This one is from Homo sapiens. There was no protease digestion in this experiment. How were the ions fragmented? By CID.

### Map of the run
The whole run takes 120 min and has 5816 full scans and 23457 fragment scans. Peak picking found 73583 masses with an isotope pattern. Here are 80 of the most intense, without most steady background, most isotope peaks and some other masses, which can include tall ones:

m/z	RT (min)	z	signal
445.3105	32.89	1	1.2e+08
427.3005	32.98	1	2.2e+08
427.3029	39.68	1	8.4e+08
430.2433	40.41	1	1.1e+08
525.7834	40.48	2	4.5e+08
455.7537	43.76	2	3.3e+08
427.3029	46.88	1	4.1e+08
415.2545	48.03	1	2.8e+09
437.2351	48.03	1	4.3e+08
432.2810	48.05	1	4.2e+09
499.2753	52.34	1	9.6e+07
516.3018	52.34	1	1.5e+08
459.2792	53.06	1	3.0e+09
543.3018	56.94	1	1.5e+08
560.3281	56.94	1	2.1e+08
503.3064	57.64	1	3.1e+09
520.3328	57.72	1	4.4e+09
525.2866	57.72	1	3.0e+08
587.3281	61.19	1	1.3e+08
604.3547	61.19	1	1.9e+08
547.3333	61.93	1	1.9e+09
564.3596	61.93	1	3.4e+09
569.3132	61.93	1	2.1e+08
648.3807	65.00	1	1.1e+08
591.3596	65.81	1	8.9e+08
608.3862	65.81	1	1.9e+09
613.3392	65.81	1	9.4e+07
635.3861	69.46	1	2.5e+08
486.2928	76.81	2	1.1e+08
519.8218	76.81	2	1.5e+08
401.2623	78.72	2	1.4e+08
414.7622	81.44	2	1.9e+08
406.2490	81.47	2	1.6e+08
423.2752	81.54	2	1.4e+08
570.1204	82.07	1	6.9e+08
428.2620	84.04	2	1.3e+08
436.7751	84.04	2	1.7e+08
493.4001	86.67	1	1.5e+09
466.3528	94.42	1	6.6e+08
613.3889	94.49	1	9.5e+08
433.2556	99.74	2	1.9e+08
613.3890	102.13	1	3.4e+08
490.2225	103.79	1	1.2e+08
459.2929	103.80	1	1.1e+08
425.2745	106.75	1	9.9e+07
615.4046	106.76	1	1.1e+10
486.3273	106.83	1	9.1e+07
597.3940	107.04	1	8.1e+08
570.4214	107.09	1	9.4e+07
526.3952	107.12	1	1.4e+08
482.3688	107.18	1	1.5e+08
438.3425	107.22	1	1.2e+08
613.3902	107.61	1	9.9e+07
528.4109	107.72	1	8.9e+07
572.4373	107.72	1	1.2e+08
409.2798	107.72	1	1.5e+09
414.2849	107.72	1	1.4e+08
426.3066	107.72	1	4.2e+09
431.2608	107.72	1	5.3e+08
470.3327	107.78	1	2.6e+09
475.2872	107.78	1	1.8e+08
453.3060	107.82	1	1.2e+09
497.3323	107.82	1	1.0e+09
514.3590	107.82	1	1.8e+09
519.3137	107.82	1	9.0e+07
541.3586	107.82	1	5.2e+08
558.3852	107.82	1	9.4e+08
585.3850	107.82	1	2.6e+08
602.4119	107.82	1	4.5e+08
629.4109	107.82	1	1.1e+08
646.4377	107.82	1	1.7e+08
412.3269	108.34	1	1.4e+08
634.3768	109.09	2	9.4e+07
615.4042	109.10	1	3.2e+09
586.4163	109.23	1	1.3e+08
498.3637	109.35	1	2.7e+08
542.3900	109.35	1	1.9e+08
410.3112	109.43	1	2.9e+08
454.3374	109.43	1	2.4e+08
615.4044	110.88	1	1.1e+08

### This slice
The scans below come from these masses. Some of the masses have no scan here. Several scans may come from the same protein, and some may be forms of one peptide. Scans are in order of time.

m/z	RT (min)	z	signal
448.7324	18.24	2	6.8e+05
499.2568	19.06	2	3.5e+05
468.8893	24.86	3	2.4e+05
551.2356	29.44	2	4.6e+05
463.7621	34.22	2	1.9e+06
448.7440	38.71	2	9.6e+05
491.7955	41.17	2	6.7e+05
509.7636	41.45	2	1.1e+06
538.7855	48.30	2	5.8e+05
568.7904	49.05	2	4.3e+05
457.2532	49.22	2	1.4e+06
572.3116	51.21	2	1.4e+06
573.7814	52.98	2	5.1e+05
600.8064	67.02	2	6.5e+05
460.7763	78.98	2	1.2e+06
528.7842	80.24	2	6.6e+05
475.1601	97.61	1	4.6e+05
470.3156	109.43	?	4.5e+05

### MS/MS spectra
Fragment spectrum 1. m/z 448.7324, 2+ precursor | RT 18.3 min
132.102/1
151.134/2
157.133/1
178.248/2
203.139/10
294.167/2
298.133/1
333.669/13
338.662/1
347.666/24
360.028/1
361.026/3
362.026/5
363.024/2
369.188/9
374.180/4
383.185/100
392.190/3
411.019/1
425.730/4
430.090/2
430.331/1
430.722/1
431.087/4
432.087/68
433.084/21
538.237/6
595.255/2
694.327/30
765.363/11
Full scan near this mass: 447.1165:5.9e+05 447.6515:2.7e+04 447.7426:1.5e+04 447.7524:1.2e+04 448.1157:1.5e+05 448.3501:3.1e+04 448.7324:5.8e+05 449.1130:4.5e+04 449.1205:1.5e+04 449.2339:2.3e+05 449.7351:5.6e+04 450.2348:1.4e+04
Shortlist: {"HREDGVAL": "98%"}
Peak annotations:
* 132.102 = y1
* 203.139 = y2
* 294.167 = b2
* 538.237 = b4
* 595.255 = b5
* 298.133 = b5(2+)
* 694.327 = b6
* 347.666 = b6(2+)
* 765.363 = b7
* 383.185 = b7(2+)
* 338.662 = b6-H2O(2+)
* 374.180 = b7-H2O(2+)

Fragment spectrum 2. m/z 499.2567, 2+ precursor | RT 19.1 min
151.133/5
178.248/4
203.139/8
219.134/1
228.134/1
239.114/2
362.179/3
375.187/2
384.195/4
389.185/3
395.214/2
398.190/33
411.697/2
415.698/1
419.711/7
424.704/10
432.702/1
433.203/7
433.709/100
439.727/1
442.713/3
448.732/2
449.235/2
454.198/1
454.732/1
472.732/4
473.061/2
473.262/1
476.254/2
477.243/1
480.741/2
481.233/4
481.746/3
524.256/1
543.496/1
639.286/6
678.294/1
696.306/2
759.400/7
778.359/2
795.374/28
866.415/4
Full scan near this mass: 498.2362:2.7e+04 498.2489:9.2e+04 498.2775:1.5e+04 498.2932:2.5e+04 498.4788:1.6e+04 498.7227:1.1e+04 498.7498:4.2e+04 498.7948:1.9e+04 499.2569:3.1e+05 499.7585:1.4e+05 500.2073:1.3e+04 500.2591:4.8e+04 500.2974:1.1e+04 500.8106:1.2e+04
Compared with scan 1, this peptide measures about 101.05 Da heavier. Recurring here: scan 1's y2. Moved by the same mass, divided by the ion's charge: scan 1's b2 to 395.214 (b3 here), b4 to 639.286 (b5 here), b5 to 696.306 (b6 here), b6 to 795.374 (b7 here), b6(2+) to 398.190 (b7(2+) here).
Shortlist: {"THREDGVAL": "99%"}
Peak annotations:
* 203.139 = y2
* 759.400 = y7
* 448.732 = y8(2+)
* 239.114 = b2
* 395.214 = b3
* 524.256 = b4
* 639.286 = b5
* 696.306 = b6
* 795.374 = b7
* 398.190 = b7(2+)
* 866.415 = b8
* 433.709 = b8(2+)
* 439.727 = y8-H2O(2+)
* 678.294 = b6-H2O
* 389.185 = b7-H2O(2+)
* 424.704 = b8-H2O(2+)
* 228.134 = int. GVA

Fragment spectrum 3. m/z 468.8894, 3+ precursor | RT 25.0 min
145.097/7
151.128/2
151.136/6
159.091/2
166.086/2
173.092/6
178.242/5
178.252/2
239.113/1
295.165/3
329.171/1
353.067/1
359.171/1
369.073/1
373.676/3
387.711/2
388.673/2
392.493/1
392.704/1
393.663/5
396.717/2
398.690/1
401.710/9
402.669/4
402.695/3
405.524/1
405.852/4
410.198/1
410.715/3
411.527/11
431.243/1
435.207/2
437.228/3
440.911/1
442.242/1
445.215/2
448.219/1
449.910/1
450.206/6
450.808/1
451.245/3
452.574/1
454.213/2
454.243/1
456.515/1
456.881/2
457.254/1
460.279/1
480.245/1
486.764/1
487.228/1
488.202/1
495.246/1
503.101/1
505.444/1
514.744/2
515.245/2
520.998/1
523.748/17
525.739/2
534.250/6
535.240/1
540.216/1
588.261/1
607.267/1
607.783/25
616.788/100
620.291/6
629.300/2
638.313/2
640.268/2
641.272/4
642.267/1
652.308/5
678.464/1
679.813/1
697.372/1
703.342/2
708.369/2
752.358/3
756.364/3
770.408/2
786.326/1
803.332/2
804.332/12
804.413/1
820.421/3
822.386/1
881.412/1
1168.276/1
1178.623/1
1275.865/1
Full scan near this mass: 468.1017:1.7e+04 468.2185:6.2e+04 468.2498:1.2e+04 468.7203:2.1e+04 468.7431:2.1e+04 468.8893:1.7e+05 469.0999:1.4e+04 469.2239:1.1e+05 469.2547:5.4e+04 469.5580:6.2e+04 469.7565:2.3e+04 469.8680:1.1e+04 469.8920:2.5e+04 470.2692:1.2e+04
Shortlist: {"TAWGKDHEKDAF": "99%"}
Peak annotations:
* 166.086 = y1
* 480.245 = y4
* 373.676 = y6(2+)
* 523.748 = y9(2+)
* 616.788 = y10(2+)
* 411.527 = y10(3+)
* 652.308 = y11(2+)
* 435.207 = y11(3+)
* 173.092 = b2
* 359.171 = b3
* 398.690 = b7(2+)
* 620.291 = b11(2+)
* 514.744 = y9-H2O(2+)
* 607.783 = y10-H2O(2+)
* 145.097 = a2
* 487.228 = int. WGKD
* 159.091 = W immonium
* 515.245 = y9-H2O(2+) M+1

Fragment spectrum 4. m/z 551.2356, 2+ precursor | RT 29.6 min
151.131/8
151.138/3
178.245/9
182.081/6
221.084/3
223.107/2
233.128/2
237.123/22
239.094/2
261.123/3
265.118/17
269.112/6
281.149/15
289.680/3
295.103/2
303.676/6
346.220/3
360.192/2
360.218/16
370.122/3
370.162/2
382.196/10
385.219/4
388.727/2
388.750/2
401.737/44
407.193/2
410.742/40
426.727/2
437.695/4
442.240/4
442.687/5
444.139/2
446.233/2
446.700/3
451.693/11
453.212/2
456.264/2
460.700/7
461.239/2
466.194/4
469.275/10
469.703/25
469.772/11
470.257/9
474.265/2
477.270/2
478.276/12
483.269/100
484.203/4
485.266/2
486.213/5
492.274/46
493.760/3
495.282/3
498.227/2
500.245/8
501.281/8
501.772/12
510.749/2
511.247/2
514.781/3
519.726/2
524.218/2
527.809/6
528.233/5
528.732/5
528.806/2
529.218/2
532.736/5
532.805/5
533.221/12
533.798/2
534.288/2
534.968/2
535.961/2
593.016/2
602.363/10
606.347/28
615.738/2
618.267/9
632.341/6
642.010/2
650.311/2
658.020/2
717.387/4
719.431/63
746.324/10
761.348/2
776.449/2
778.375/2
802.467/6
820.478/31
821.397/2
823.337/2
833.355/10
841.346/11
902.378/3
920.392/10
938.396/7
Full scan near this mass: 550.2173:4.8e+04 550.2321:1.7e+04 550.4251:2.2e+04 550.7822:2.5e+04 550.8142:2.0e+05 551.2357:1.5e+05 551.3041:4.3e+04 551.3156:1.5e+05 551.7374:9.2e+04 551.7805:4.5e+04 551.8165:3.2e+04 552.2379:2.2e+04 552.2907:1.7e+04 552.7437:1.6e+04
Shortlist: {"YPGYHQSSY": "99%"}
Peak annotations:
* 182.081 = y1
* 269.112 = y2
* 484.203 = y4
* 841.346 = y7
* 938.396 = y8
* 469.703 = y8(2+)
* 261.123 = b2
* 618.267 = b5
* 746.324 = b6
* 833.355 = b7
* 920.392 = b8
* 460.700 = b8(2+)
* 466.194 = y4-H2O
* 823.337 = y7-H2O
* 902.378 = b8-H2O
* 451.693 = b8-H2O(2+)
* 233.128 = a2
Apparently also in the isolation window: RLAQHITYV [z=2] - y2 281.149, y3 382.196, y4 495.282, b5 606.347, y5 632.341, b6 719.431, b7 820.478

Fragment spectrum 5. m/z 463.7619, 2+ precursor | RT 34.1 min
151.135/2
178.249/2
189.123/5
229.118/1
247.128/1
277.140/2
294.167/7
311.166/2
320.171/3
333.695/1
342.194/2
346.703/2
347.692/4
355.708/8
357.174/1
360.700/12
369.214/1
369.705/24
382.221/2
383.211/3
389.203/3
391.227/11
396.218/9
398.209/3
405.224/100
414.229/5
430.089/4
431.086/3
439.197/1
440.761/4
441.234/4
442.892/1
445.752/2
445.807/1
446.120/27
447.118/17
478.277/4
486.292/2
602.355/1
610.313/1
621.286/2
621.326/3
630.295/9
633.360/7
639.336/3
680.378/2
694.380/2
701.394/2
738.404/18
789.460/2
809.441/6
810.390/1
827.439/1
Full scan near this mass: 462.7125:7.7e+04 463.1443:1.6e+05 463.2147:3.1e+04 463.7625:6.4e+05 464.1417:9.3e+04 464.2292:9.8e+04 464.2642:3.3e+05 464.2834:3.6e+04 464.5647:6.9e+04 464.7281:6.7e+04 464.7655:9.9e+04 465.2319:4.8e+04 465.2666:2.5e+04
Shortlist: {"HRFPTVAV": "99%"}
Peak annotations:
* 189.123 = y2
* 486.292 = y5
* 633.360 = y6
* 789.460 = y7
* 294.167 = b2
* 441.234 = b3
* 639.336 = b5
* 320.171 = b5(2+)
* 738.404 = b6
* 369.705 = b6(2+)
* 809.441 = b7
* 405.224 = b7(2+)
* 277.140 = b2-NH3
* 621.326 = b5-H2O
* 311.166 = b5-H2O(2+)
* 360.700 = b6-H2O(2+)
* 396.218 = b7-H2O(2+)
* 369.214 = int. PTVA

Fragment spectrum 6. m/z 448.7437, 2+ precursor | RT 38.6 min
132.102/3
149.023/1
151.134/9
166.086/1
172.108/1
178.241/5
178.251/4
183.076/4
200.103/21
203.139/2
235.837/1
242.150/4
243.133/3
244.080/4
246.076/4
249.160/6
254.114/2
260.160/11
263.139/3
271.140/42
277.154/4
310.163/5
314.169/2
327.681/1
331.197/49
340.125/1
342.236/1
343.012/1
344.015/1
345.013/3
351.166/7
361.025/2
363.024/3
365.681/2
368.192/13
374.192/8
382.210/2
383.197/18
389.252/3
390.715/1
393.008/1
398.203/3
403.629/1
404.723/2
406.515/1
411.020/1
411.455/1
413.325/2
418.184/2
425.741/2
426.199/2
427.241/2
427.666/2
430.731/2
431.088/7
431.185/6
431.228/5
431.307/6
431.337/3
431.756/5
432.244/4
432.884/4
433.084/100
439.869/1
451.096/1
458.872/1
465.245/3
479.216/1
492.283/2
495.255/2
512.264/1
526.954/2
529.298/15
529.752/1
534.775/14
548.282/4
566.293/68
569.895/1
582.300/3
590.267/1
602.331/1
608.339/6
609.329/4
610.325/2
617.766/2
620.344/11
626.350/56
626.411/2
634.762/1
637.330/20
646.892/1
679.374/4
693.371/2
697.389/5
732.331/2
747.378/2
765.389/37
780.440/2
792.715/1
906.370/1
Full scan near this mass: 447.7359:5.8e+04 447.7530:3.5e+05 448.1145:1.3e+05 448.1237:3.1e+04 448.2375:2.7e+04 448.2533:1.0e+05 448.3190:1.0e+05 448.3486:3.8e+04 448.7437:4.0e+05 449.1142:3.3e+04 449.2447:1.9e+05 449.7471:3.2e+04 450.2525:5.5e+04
Shortlist: {"AQAPPTAQL": "99%"}
Peak annotations:
* 132.102 = y1
* 260.160 = y2
* 331.197 = y3
* 432.244 = y4
* 529.298 = y5
* 626.350 = y6
* 697.389 = y7
* 200.103 = b2
* 271.140 = b3
* 368.192 = b4
* 465.245 = b5
* 566.293 = b6
* 637.330 = b7
* 765.389 = b8
* 242.150 = y2-H2O
* 243.133 = y2-NH3
* 314.169 = y3-NH3
* 608.339 = y6-H2O
* 609.329 = y6-NH3
* 679.374 = y7-H2O
* 183.076 = b2-NH3
* 254.114 = b3-NH3
* 351.166 = b4-NH3
* 548.282 = b6-H2O
* 747.378 = b8-H2O
* 172.108 = a2
* 398.203 = int. PTAQ
* 495.255 = int. PPTAQ

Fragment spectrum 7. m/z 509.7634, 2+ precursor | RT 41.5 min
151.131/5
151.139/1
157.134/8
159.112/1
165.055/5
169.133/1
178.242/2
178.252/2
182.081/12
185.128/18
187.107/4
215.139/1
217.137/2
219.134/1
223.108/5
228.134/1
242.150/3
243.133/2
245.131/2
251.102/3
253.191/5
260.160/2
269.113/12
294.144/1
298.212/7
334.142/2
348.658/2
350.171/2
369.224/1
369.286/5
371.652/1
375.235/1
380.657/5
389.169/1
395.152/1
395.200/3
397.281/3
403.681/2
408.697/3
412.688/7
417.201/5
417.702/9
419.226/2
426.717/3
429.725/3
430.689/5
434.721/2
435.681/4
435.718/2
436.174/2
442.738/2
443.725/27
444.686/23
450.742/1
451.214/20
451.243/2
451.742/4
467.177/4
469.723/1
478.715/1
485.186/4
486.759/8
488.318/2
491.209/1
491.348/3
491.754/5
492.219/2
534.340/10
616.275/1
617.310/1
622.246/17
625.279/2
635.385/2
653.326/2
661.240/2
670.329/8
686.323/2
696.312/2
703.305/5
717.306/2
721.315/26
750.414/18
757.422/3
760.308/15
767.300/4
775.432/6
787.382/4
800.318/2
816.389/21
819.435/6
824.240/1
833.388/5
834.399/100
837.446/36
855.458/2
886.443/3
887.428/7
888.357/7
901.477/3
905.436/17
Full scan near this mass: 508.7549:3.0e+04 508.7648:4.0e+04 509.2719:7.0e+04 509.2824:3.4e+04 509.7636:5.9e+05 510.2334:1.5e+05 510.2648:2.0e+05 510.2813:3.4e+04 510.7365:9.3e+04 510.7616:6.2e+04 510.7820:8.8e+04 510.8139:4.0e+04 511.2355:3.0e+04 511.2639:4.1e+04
Shortlist: {"IALVHTDSY": "99%"}
Peak annotations:
* 182.081 = y1
* 269.113 = y2
* 485.186 = y4
* 622.246 = y5
* 721.315 = y6
* 834.399 = y7
* 417.702 = y7(2+)
* 905.436 = y8
* 185.128 = b2
* 298.212 = b3
* 397.281 = b4
* 534.340 = b5
* 635.385 = b6
* 750.414 = b7
* 837.446 = b8
* 419.226 = b8(2+)
* 251.102 = y2-H2O
* 467.177 = y4-H2O
* 703.305 = y6-H2O
* 816.389 = y7-H2O
* 408.697 = y7-H2O(2+)
* 887.428 = y8-H2O
* 819.435 = b8-H2O
* 157.134 = a2
* 369.286 = a4

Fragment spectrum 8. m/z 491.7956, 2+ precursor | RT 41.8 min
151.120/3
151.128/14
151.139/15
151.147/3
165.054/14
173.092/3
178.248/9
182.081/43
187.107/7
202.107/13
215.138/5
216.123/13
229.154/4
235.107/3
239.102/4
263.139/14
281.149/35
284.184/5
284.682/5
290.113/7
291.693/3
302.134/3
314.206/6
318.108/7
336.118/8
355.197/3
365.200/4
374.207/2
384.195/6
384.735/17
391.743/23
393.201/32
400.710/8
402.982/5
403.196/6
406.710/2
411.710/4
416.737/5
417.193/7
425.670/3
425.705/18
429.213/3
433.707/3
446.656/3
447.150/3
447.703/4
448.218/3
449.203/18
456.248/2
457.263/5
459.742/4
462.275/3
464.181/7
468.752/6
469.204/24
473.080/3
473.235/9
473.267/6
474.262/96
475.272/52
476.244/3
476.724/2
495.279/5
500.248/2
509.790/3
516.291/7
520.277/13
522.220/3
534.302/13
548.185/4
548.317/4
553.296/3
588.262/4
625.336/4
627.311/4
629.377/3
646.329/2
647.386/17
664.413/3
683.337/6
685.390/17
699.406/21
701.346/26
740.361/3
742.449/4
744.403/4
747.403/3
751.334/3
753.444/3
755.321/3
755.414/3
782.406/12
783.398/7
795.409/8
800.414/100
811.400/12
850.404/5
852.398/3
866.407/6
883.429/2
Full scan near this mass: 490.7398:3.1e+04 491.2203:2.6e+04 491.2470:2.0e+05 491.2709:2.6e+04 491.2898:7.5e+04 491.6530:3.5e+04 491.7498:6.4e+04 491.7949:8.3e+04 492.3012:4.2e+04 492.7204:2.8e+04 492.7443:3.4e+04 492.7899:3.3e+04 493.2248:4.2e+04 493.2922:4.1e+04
Shortlist: {"LLAHLPRY": "40%"}
Peak annotations:
* 182.081 = y1
* 548.317 = y4
* 685.390 = y5
* 314.206 = b6-H2O(2+)
Apparently also in the isolation window: TAEGQTIVY [z=2] - b2 173.092, y2 281.149, b3 302.134, y4 495.279, b6 588.262, b7 701.346, b8 800.414

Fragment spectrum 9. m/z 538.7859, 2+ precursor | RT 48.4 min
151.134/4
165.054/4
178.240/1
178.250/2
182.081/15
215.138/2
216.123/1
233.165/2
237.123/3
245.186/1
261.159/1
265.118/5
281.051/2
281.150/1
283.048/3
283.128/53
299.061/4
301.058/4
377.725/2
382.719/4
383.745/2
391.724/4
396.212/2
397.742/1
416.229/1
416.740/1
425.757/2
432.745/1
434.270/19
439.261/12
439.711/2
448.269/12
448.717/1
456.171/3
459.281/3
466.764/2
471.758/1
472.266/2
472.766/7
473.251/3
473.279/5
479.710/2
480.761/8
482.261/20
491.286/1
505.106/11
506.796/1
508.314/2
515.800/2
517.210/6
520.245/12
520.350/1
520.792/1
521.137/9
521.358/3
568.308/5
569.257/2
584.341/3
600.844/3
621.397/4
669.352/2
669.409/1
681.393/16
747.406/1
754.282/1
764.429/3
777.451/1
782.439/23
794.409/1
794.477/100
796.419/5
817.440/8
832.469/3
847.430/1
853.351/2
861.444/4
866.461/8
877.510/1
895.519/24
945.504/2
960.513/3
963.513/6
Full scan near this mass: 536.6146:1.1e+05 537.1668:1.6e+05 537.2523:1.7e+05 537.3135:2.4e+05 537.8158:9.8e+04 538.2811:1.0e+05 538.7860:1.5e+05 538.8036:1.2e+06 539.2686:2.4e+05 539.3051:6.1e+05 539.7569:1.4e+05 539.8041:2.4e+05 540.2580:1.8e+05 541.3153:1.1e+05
Shortlist: {"DPNEIKVVY": "90%"}
Peak annotations:
* 182.081 = y1
* 281.150 = y2
* 508.314 = y4
* 621.397 = y5
* 432.745 = y7(2+)
* 456.171 = b4
* 569.257 = b5
* 796.419 = b7
* 491.286 = y4-NH3
* 472.266 = y8-H2O(2+)
Apparently also in the isolation window: LPKNDLITY [z=2] - y2 283.128, y3 396.212, b5 568.308, b6 681.393, b7 794.477, y7 866.461, b8 895.519, y8 963.513

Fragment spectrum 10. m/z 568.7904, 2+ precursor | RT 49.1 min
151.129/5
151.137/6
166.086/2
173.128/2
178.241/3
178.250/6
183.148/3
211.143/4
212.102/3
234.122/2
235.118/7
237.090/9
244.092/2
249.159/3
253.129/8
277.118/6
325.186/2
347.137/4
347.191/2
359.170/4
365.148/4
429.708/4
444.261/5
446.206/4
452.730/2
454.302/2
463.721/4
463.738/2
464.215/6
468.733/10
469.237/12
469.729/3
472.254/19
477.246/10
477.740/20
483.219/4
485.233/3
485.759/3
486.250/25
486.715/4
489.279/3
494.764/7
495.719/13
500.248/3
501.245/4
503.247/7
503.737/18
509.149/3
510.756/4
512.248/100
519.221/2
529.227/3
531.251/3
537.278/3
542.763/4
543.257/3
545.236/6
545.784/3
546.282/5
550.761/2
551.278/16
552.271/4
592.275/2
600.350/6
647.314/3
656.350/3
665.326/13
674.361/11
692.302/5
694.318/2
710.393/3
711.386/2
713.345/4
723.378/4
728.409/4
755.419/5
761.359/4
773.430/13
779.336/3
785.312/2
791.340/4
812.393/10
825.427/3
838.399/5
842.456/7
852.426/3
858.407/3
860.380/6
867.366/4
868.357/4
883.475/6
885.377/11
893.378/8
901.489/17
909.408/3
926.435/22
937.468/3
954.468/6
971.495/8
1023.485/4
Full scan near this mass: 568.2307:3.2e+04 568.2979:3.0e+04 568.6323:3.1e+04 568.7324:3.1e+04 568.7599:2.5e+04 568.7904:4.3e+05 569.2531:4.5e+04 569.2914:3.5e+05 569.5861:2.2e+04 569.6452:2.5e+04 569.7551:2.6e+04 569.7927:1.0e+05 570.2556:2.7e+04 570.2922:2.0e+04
Shortlist: {"LPNFKQNEF": "99%"}
Peak annotations:
* 166.086 = y1
* 665.326 = y5
* 812.393 = y6
* 926.435 = y7
* 463.721 = y7(2+)
* 1023.485 = y8
* 512.248 = y8(2+)
* 211.143 = b2
* 325.186 = b3
* 472.254 = b4
* 600.350 = b5
* 728.409 = b6
* 842.456 = b7
* 971.495 = b8
* 486.250 = b8(2+)
* 277.118 = y2-H2O
* 519.221 = y4-H2O
* 647.314 = y5-H2O
* 909.408 = y7-NH3
* 503.247 = y8-H2O(2+)
* 503.737 = y8-NH3(2+)
* 710.393 = b6-H2O
* 711.386 = b6-NH3
* 825.427 = b7-NH3
* 954.468 = b8-NH3
* 477.246 = b8-H2O(2+)
* 477.740 = b8-NH3(2+)
* 183.148 = a2
* 444.261 = a4
* 212.102 = int. PN
* 244.092 = int. NE
* 359.170 = int. PNF
* 500.248 = int. KQNE
Apparently also in the isolation window: ERFLQVQSM [z=2] - y2 237.090, y3 365.148, y4 464.215, y5 592.275, b5 674.361, b6 773.430, y7 852.426, b7 901.489

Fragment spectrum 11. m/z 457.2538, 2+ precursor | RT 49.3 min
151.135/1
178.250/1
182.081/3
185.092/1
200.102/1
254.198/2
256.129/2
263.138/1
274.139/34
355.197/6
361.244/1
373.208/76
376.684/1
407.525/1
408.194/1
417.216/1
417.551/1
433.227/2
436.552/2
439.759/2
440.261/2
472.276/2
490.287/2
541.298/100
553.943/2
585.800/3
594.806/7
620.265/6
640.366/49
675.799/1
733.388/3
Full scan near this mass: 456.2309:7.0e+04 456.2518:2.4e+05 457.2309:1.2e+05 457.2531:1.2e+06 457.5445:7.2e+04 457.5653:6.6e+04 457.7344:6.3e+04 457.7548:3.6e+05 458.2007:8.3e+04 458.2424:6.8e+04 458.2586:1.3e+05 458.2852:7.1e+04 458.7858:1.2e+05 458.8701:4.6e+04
Shortlist: {"AQIEVVPSA": "95%"}
Peak annotations:
* 274.139 = y3
* 373.208 = y4
* 472.276 = y5
* 200.102 = b2
* 541.298 = b5
* 640.366 = b6
* 256.129 = y3-H2O
* 355.197 = y4-H2O
* 185.092 = int. PS

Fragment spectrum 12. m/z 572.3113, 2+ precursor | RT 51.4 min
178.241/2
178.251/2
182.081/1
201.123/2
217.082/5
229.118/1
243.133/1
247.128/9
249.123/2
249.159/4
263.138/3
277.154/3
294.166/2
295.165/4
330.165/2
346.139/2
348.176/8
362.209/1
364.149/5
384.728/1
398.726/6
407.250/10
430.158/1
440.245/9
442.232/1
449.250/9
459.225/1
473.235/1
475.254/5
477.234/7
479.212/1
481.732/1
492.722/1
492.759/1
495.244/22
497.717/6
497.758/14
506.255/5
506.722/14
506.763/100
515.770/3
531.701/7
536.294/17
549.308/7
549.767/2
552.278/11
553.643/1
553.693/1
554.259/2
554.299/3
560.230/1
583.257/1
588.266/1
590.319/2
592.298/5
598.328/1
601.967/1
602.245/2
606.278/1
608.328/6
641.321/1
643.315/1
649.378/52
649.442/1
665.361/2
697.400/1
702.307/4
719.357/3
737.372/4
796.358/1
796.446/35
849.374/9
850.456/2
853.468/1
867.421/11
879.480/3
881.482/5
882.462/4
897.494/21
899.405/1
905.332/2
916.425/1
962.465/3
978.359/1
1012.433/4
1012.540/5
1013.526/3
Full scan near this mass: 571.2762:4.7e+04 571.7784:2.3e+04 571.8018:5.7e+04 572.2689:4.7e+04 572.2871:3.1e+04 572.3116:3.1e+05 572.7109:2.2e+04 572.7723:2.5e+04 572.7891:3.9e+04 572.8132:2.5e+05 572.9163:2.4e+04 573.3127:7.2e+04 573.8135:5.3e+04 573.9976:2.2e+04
Shortlist: {"RHIEIFTDL": "99%"}
Peak annotations:
* 247.128 = y2
* 348.176 = y3
* 495.244 = y4
* 608.328 = y5
* 737.372 = y6
* 850.456 = y7
* 294.166 = b2
* 407.250 = b3
* 536.294 = b4
* 649.378 = b5
* 796.446 = b6
* 398.726 = b6(2+)
* 897.494 = b7
* 449.250 = b7(2+)
* 506.763 = b8(2+)
* 229.118 = y2-H2O
* 330.165 = y3-H2O
* 477.234 = y4-H2O
* 590.319 = y5-H2O
* 719.357 = y6-H2O
* 879.480 = b7-H2O
* 440.245 = b7-H2O(2+)
* 497.758 = b8-H2O(2+)
* 217.082 = int. TD
* 243.133 = int. IE
* 249.123 = int. FT
* 346.139 = int. FTD-H2O
* 362.209 = int. IFT
* 364.149 = int. FTD
Apparently also in the isolation window: ARDETEFYL [z=2] - y2 295.165, y3 442.232, b6 702.307, b7 849.374, b8 1012.433

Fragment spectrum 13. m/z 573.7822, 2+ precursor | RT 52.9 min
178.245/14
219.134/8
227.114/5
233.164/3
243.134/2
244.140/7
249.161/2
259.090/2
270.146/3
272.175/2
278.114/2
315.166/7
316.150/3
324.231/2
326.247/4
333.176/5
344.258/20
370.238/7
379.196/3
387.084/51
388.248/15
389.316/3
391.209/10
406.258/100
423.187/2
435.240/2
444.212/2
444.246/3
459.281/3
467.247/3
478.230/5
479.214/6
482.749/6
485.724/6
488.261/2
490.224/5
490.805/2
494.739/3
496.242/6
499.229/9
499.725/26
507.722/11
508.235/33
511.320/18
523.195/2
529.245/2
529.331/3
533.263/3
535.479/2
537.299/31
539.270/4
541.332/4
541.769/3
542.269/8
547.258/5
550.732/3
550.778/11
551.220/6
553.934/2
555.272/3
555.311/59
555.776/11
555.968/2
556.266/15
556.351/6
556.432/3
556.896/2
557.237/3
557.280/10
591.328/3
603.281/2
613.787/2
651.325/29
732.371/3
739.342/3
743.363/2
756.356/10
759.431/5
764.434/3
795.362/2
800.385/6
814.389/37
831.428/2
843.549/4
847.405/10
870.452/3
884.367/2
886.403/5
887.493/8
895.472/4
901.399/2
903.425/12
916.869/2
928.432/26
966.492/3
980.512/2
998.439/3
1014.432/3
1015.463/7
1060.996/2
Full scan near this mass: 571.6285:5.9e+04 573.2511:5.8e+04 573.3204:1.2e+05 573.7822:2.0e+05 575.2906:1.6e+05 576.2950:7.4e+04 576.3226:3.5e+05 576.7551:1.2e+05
Shortlist: {"SRFPYYNSL": "99%"}
Peak annotations:
* 219.134 = y2
* 333.176 = y3
* 496.242 = y4
* 756.356 = y6
* 903.425 = y7
* 244.140 = b2
* 391.209 = b3
* 488.261 = b4
* 651.325 = b5
* 814.389 = b6
* 928.432 = b7
* 1015.463 = b8
* 508.235 = b8(2+)
* 315.166 = y3-H2O
* 316.150 = y3-NH3
* 478.230 = y4-H2O
* 479.214 = y4-NH3
* 886.403 = y7-NH3
* 227.114 = b2-NH3
* 998.439 = b8-NH3
* 499.229 = b8-H2O(2+)
* 499.725 = b8-NH3(2+)

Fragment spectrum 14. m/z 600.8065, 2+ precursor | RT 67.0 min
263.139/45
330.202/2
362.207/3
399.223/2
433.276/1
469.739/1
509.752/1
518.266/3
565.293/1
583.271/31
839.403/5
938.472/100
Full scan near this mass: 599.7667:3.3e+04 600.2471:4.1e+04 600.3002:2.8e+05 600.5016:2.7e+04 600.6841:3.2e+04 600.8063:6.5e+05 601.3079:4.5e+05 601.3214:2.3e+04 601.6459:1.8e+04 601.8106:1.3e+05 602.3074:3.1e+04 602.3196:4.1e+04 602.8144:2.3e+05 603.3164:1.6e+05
Shortlist: {"FRYGSDIVPF": "90%"}
Peak annotations:
* 263.139 = y2
* 362.207 = y3
* 839.403 = b7
* 938.472 = b8
* 469.739 = b8(2+)
* 518.266 = b9(2+)
* 509.752 = b9-NH3(2+)

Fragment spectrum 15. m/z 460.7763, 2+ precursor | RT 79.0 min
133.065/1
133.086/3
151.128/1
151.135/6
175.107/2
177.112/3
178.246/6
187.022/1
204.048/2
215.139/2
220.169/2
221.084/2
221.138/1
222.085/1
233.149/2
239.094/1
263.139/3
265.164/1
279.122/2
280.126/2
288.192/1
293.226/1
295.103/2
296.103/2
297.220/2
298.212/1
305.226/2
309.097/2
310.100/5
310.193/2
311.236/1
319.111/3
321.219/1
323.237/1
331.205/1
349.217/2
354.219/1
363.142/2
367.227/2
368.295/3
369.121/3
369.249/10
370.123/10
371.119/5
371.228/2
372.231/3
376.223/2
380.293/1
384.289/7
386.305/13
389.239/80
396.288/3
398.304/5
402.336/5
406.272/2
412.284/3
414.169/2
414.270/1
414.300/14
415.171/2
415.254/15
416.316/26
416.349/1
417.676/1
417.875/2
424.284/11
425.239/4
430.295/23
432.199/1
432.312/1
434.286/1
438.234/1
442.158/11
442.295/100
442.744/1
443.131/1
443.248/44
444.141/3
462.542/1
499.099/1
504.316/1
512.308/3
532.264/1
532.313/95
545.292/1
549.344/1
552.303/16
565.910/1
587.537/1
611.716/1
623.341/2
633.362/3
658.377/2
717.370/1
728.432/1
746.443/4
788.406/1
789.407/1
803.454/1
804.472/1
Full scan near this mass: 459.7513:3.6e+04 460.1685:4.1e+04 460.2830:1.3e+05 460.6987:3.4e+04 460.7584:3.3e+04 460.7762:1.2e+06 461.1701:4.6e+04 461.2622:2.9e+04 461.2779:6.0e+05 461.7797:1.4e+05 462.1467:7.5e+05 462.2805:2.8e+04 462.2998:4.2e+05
Shortlist: {"ALLAYTLGV": "99%"}
Peak annotations:
* 175.107 = y2
* 288.192 = y3
* 389.239 = y4
* 552.303 = y5
* 623.341 = y6
* 298.212 = b3
* 369.249 = b4
* 532.313 = b5
* 633.362 = b6
* 746.443 = b7
* 371.228 = y4-H2O
* 728.432 = b7-H2O
* 504.316 = a5

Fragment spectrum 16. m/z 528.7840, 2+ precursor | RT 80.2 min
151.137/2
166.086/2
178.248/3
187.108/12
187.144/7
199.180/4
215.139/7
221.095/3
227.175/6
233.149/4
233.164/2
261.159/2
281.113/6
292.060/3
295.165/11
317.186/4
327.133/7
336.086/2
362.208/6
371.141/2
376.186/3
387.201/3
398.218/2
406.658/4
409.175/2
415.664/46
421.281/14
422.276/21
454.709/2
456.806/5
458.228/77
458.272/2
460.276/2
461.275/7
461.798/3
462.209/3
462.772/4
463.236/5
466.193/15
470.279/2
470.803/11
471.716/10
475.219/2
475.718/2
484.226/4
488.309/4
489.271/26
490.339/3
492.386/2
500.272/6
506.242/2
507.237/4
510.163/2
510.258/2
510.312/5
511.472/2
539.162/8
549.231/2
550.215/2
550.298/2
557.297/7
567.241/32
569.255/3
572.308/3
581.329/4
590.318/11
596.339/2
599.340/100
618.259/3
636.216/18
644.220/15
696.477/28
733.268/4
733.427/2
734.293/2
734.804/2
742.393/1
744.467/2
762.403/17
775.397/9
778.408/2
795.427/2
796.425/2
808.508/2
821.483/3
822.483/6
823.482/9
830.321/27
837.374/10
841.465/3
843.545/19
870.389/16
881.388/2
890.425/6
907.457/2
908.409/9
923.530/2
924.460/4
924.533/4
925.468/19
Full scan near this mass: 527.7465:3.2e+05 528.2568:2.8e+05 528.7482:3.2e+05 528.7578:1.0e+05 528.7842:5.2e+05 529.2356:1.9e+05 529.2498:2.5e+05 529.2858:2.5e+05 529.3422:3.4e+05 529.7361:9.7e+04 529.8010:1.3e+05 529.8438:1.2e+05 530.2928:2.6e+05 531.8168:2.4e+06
Shortlist: {"LLDSAVYYL": "99%"}
Peak annotations:
* 295.165 = y2
* 458.228 = y3
* 557.297 = y4
* 227.175 = b2
* 500.272 = b5
* 599.340 = b6
* 762.403 = b7
* 925.468 = b8
* 581.329 = b6-H2O
* 907.457 = b8-H2O
* 199.180 = a2
Apparently also in the isolation window: LFDITGQDF [z=2] - y1 166.086, b2 261.159, y2 281.113, b3 376.186, y3 409.175, y4 466.193, b4 489.271, y5 567.241, b5 590.318, b7 775.397, b8 890.425

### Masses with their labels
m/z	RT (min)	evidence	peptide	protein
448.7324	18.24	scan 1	HREDGVAL	TCF4
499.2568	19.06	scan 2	THREDGVAL	TCF4
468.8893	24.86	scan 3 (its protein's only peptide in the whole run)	TAWGKDHEKDAF	NAMPT (rests on one peptide)
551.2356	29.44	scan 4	YPGYHQSSY	SEC24C
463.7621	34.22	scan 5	HRFPTVAV	IMPA2
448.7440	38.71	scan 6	AQAPPTAQL	MYB
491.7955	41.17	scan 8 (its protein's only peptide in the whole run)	LLAHLPRY (only a guess)	PIP5KL1, if the peptide is right (rests on one peptide)
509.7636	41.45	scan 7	IALVHTDSY	PJA2
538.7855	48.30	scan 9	DPNEIKVVY	RPL12
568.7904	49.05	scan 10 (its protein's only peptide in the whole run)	LPNFKQNEF	SNX6 (rests on one peptide)
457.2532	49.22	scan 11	AQIEVVPSA	RPL12
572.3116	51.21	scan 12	RHIEIFTDL	XRCC5
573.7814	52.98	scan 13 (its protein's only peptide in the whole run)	SRFPYYNSL	DENND3 (rests on one peptide)
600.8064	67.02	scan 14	FRYGSDIVPF	XRCC5
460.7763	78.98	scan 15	ALLAYTLGV	EEF1A1 (or a close relative)
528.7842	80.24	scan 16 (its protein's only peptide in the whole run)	LLDSAVYYL	GNA15 (rests on one peptide)
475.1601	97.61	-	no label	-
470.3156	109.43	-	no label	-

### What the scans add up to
- Scans 1 and 2: 2 peptides of Transcription factor 4 (TCF4, P15884). These scans cover residues 453-461 of its 667 residues.
- Scans 9 and 11: 2 peptides of Large ribosomal subunit protein uL11 (RPL12, P30050). These scans cover residues 6-14 and 69-77 of its 165 residues.
- Scans 12 and 14: 2 peptides of X-ray repair cross-complementing protein 5 (XRCC5, P13010). These scans cover residues 130-138 and 314-323 of its 732 residues.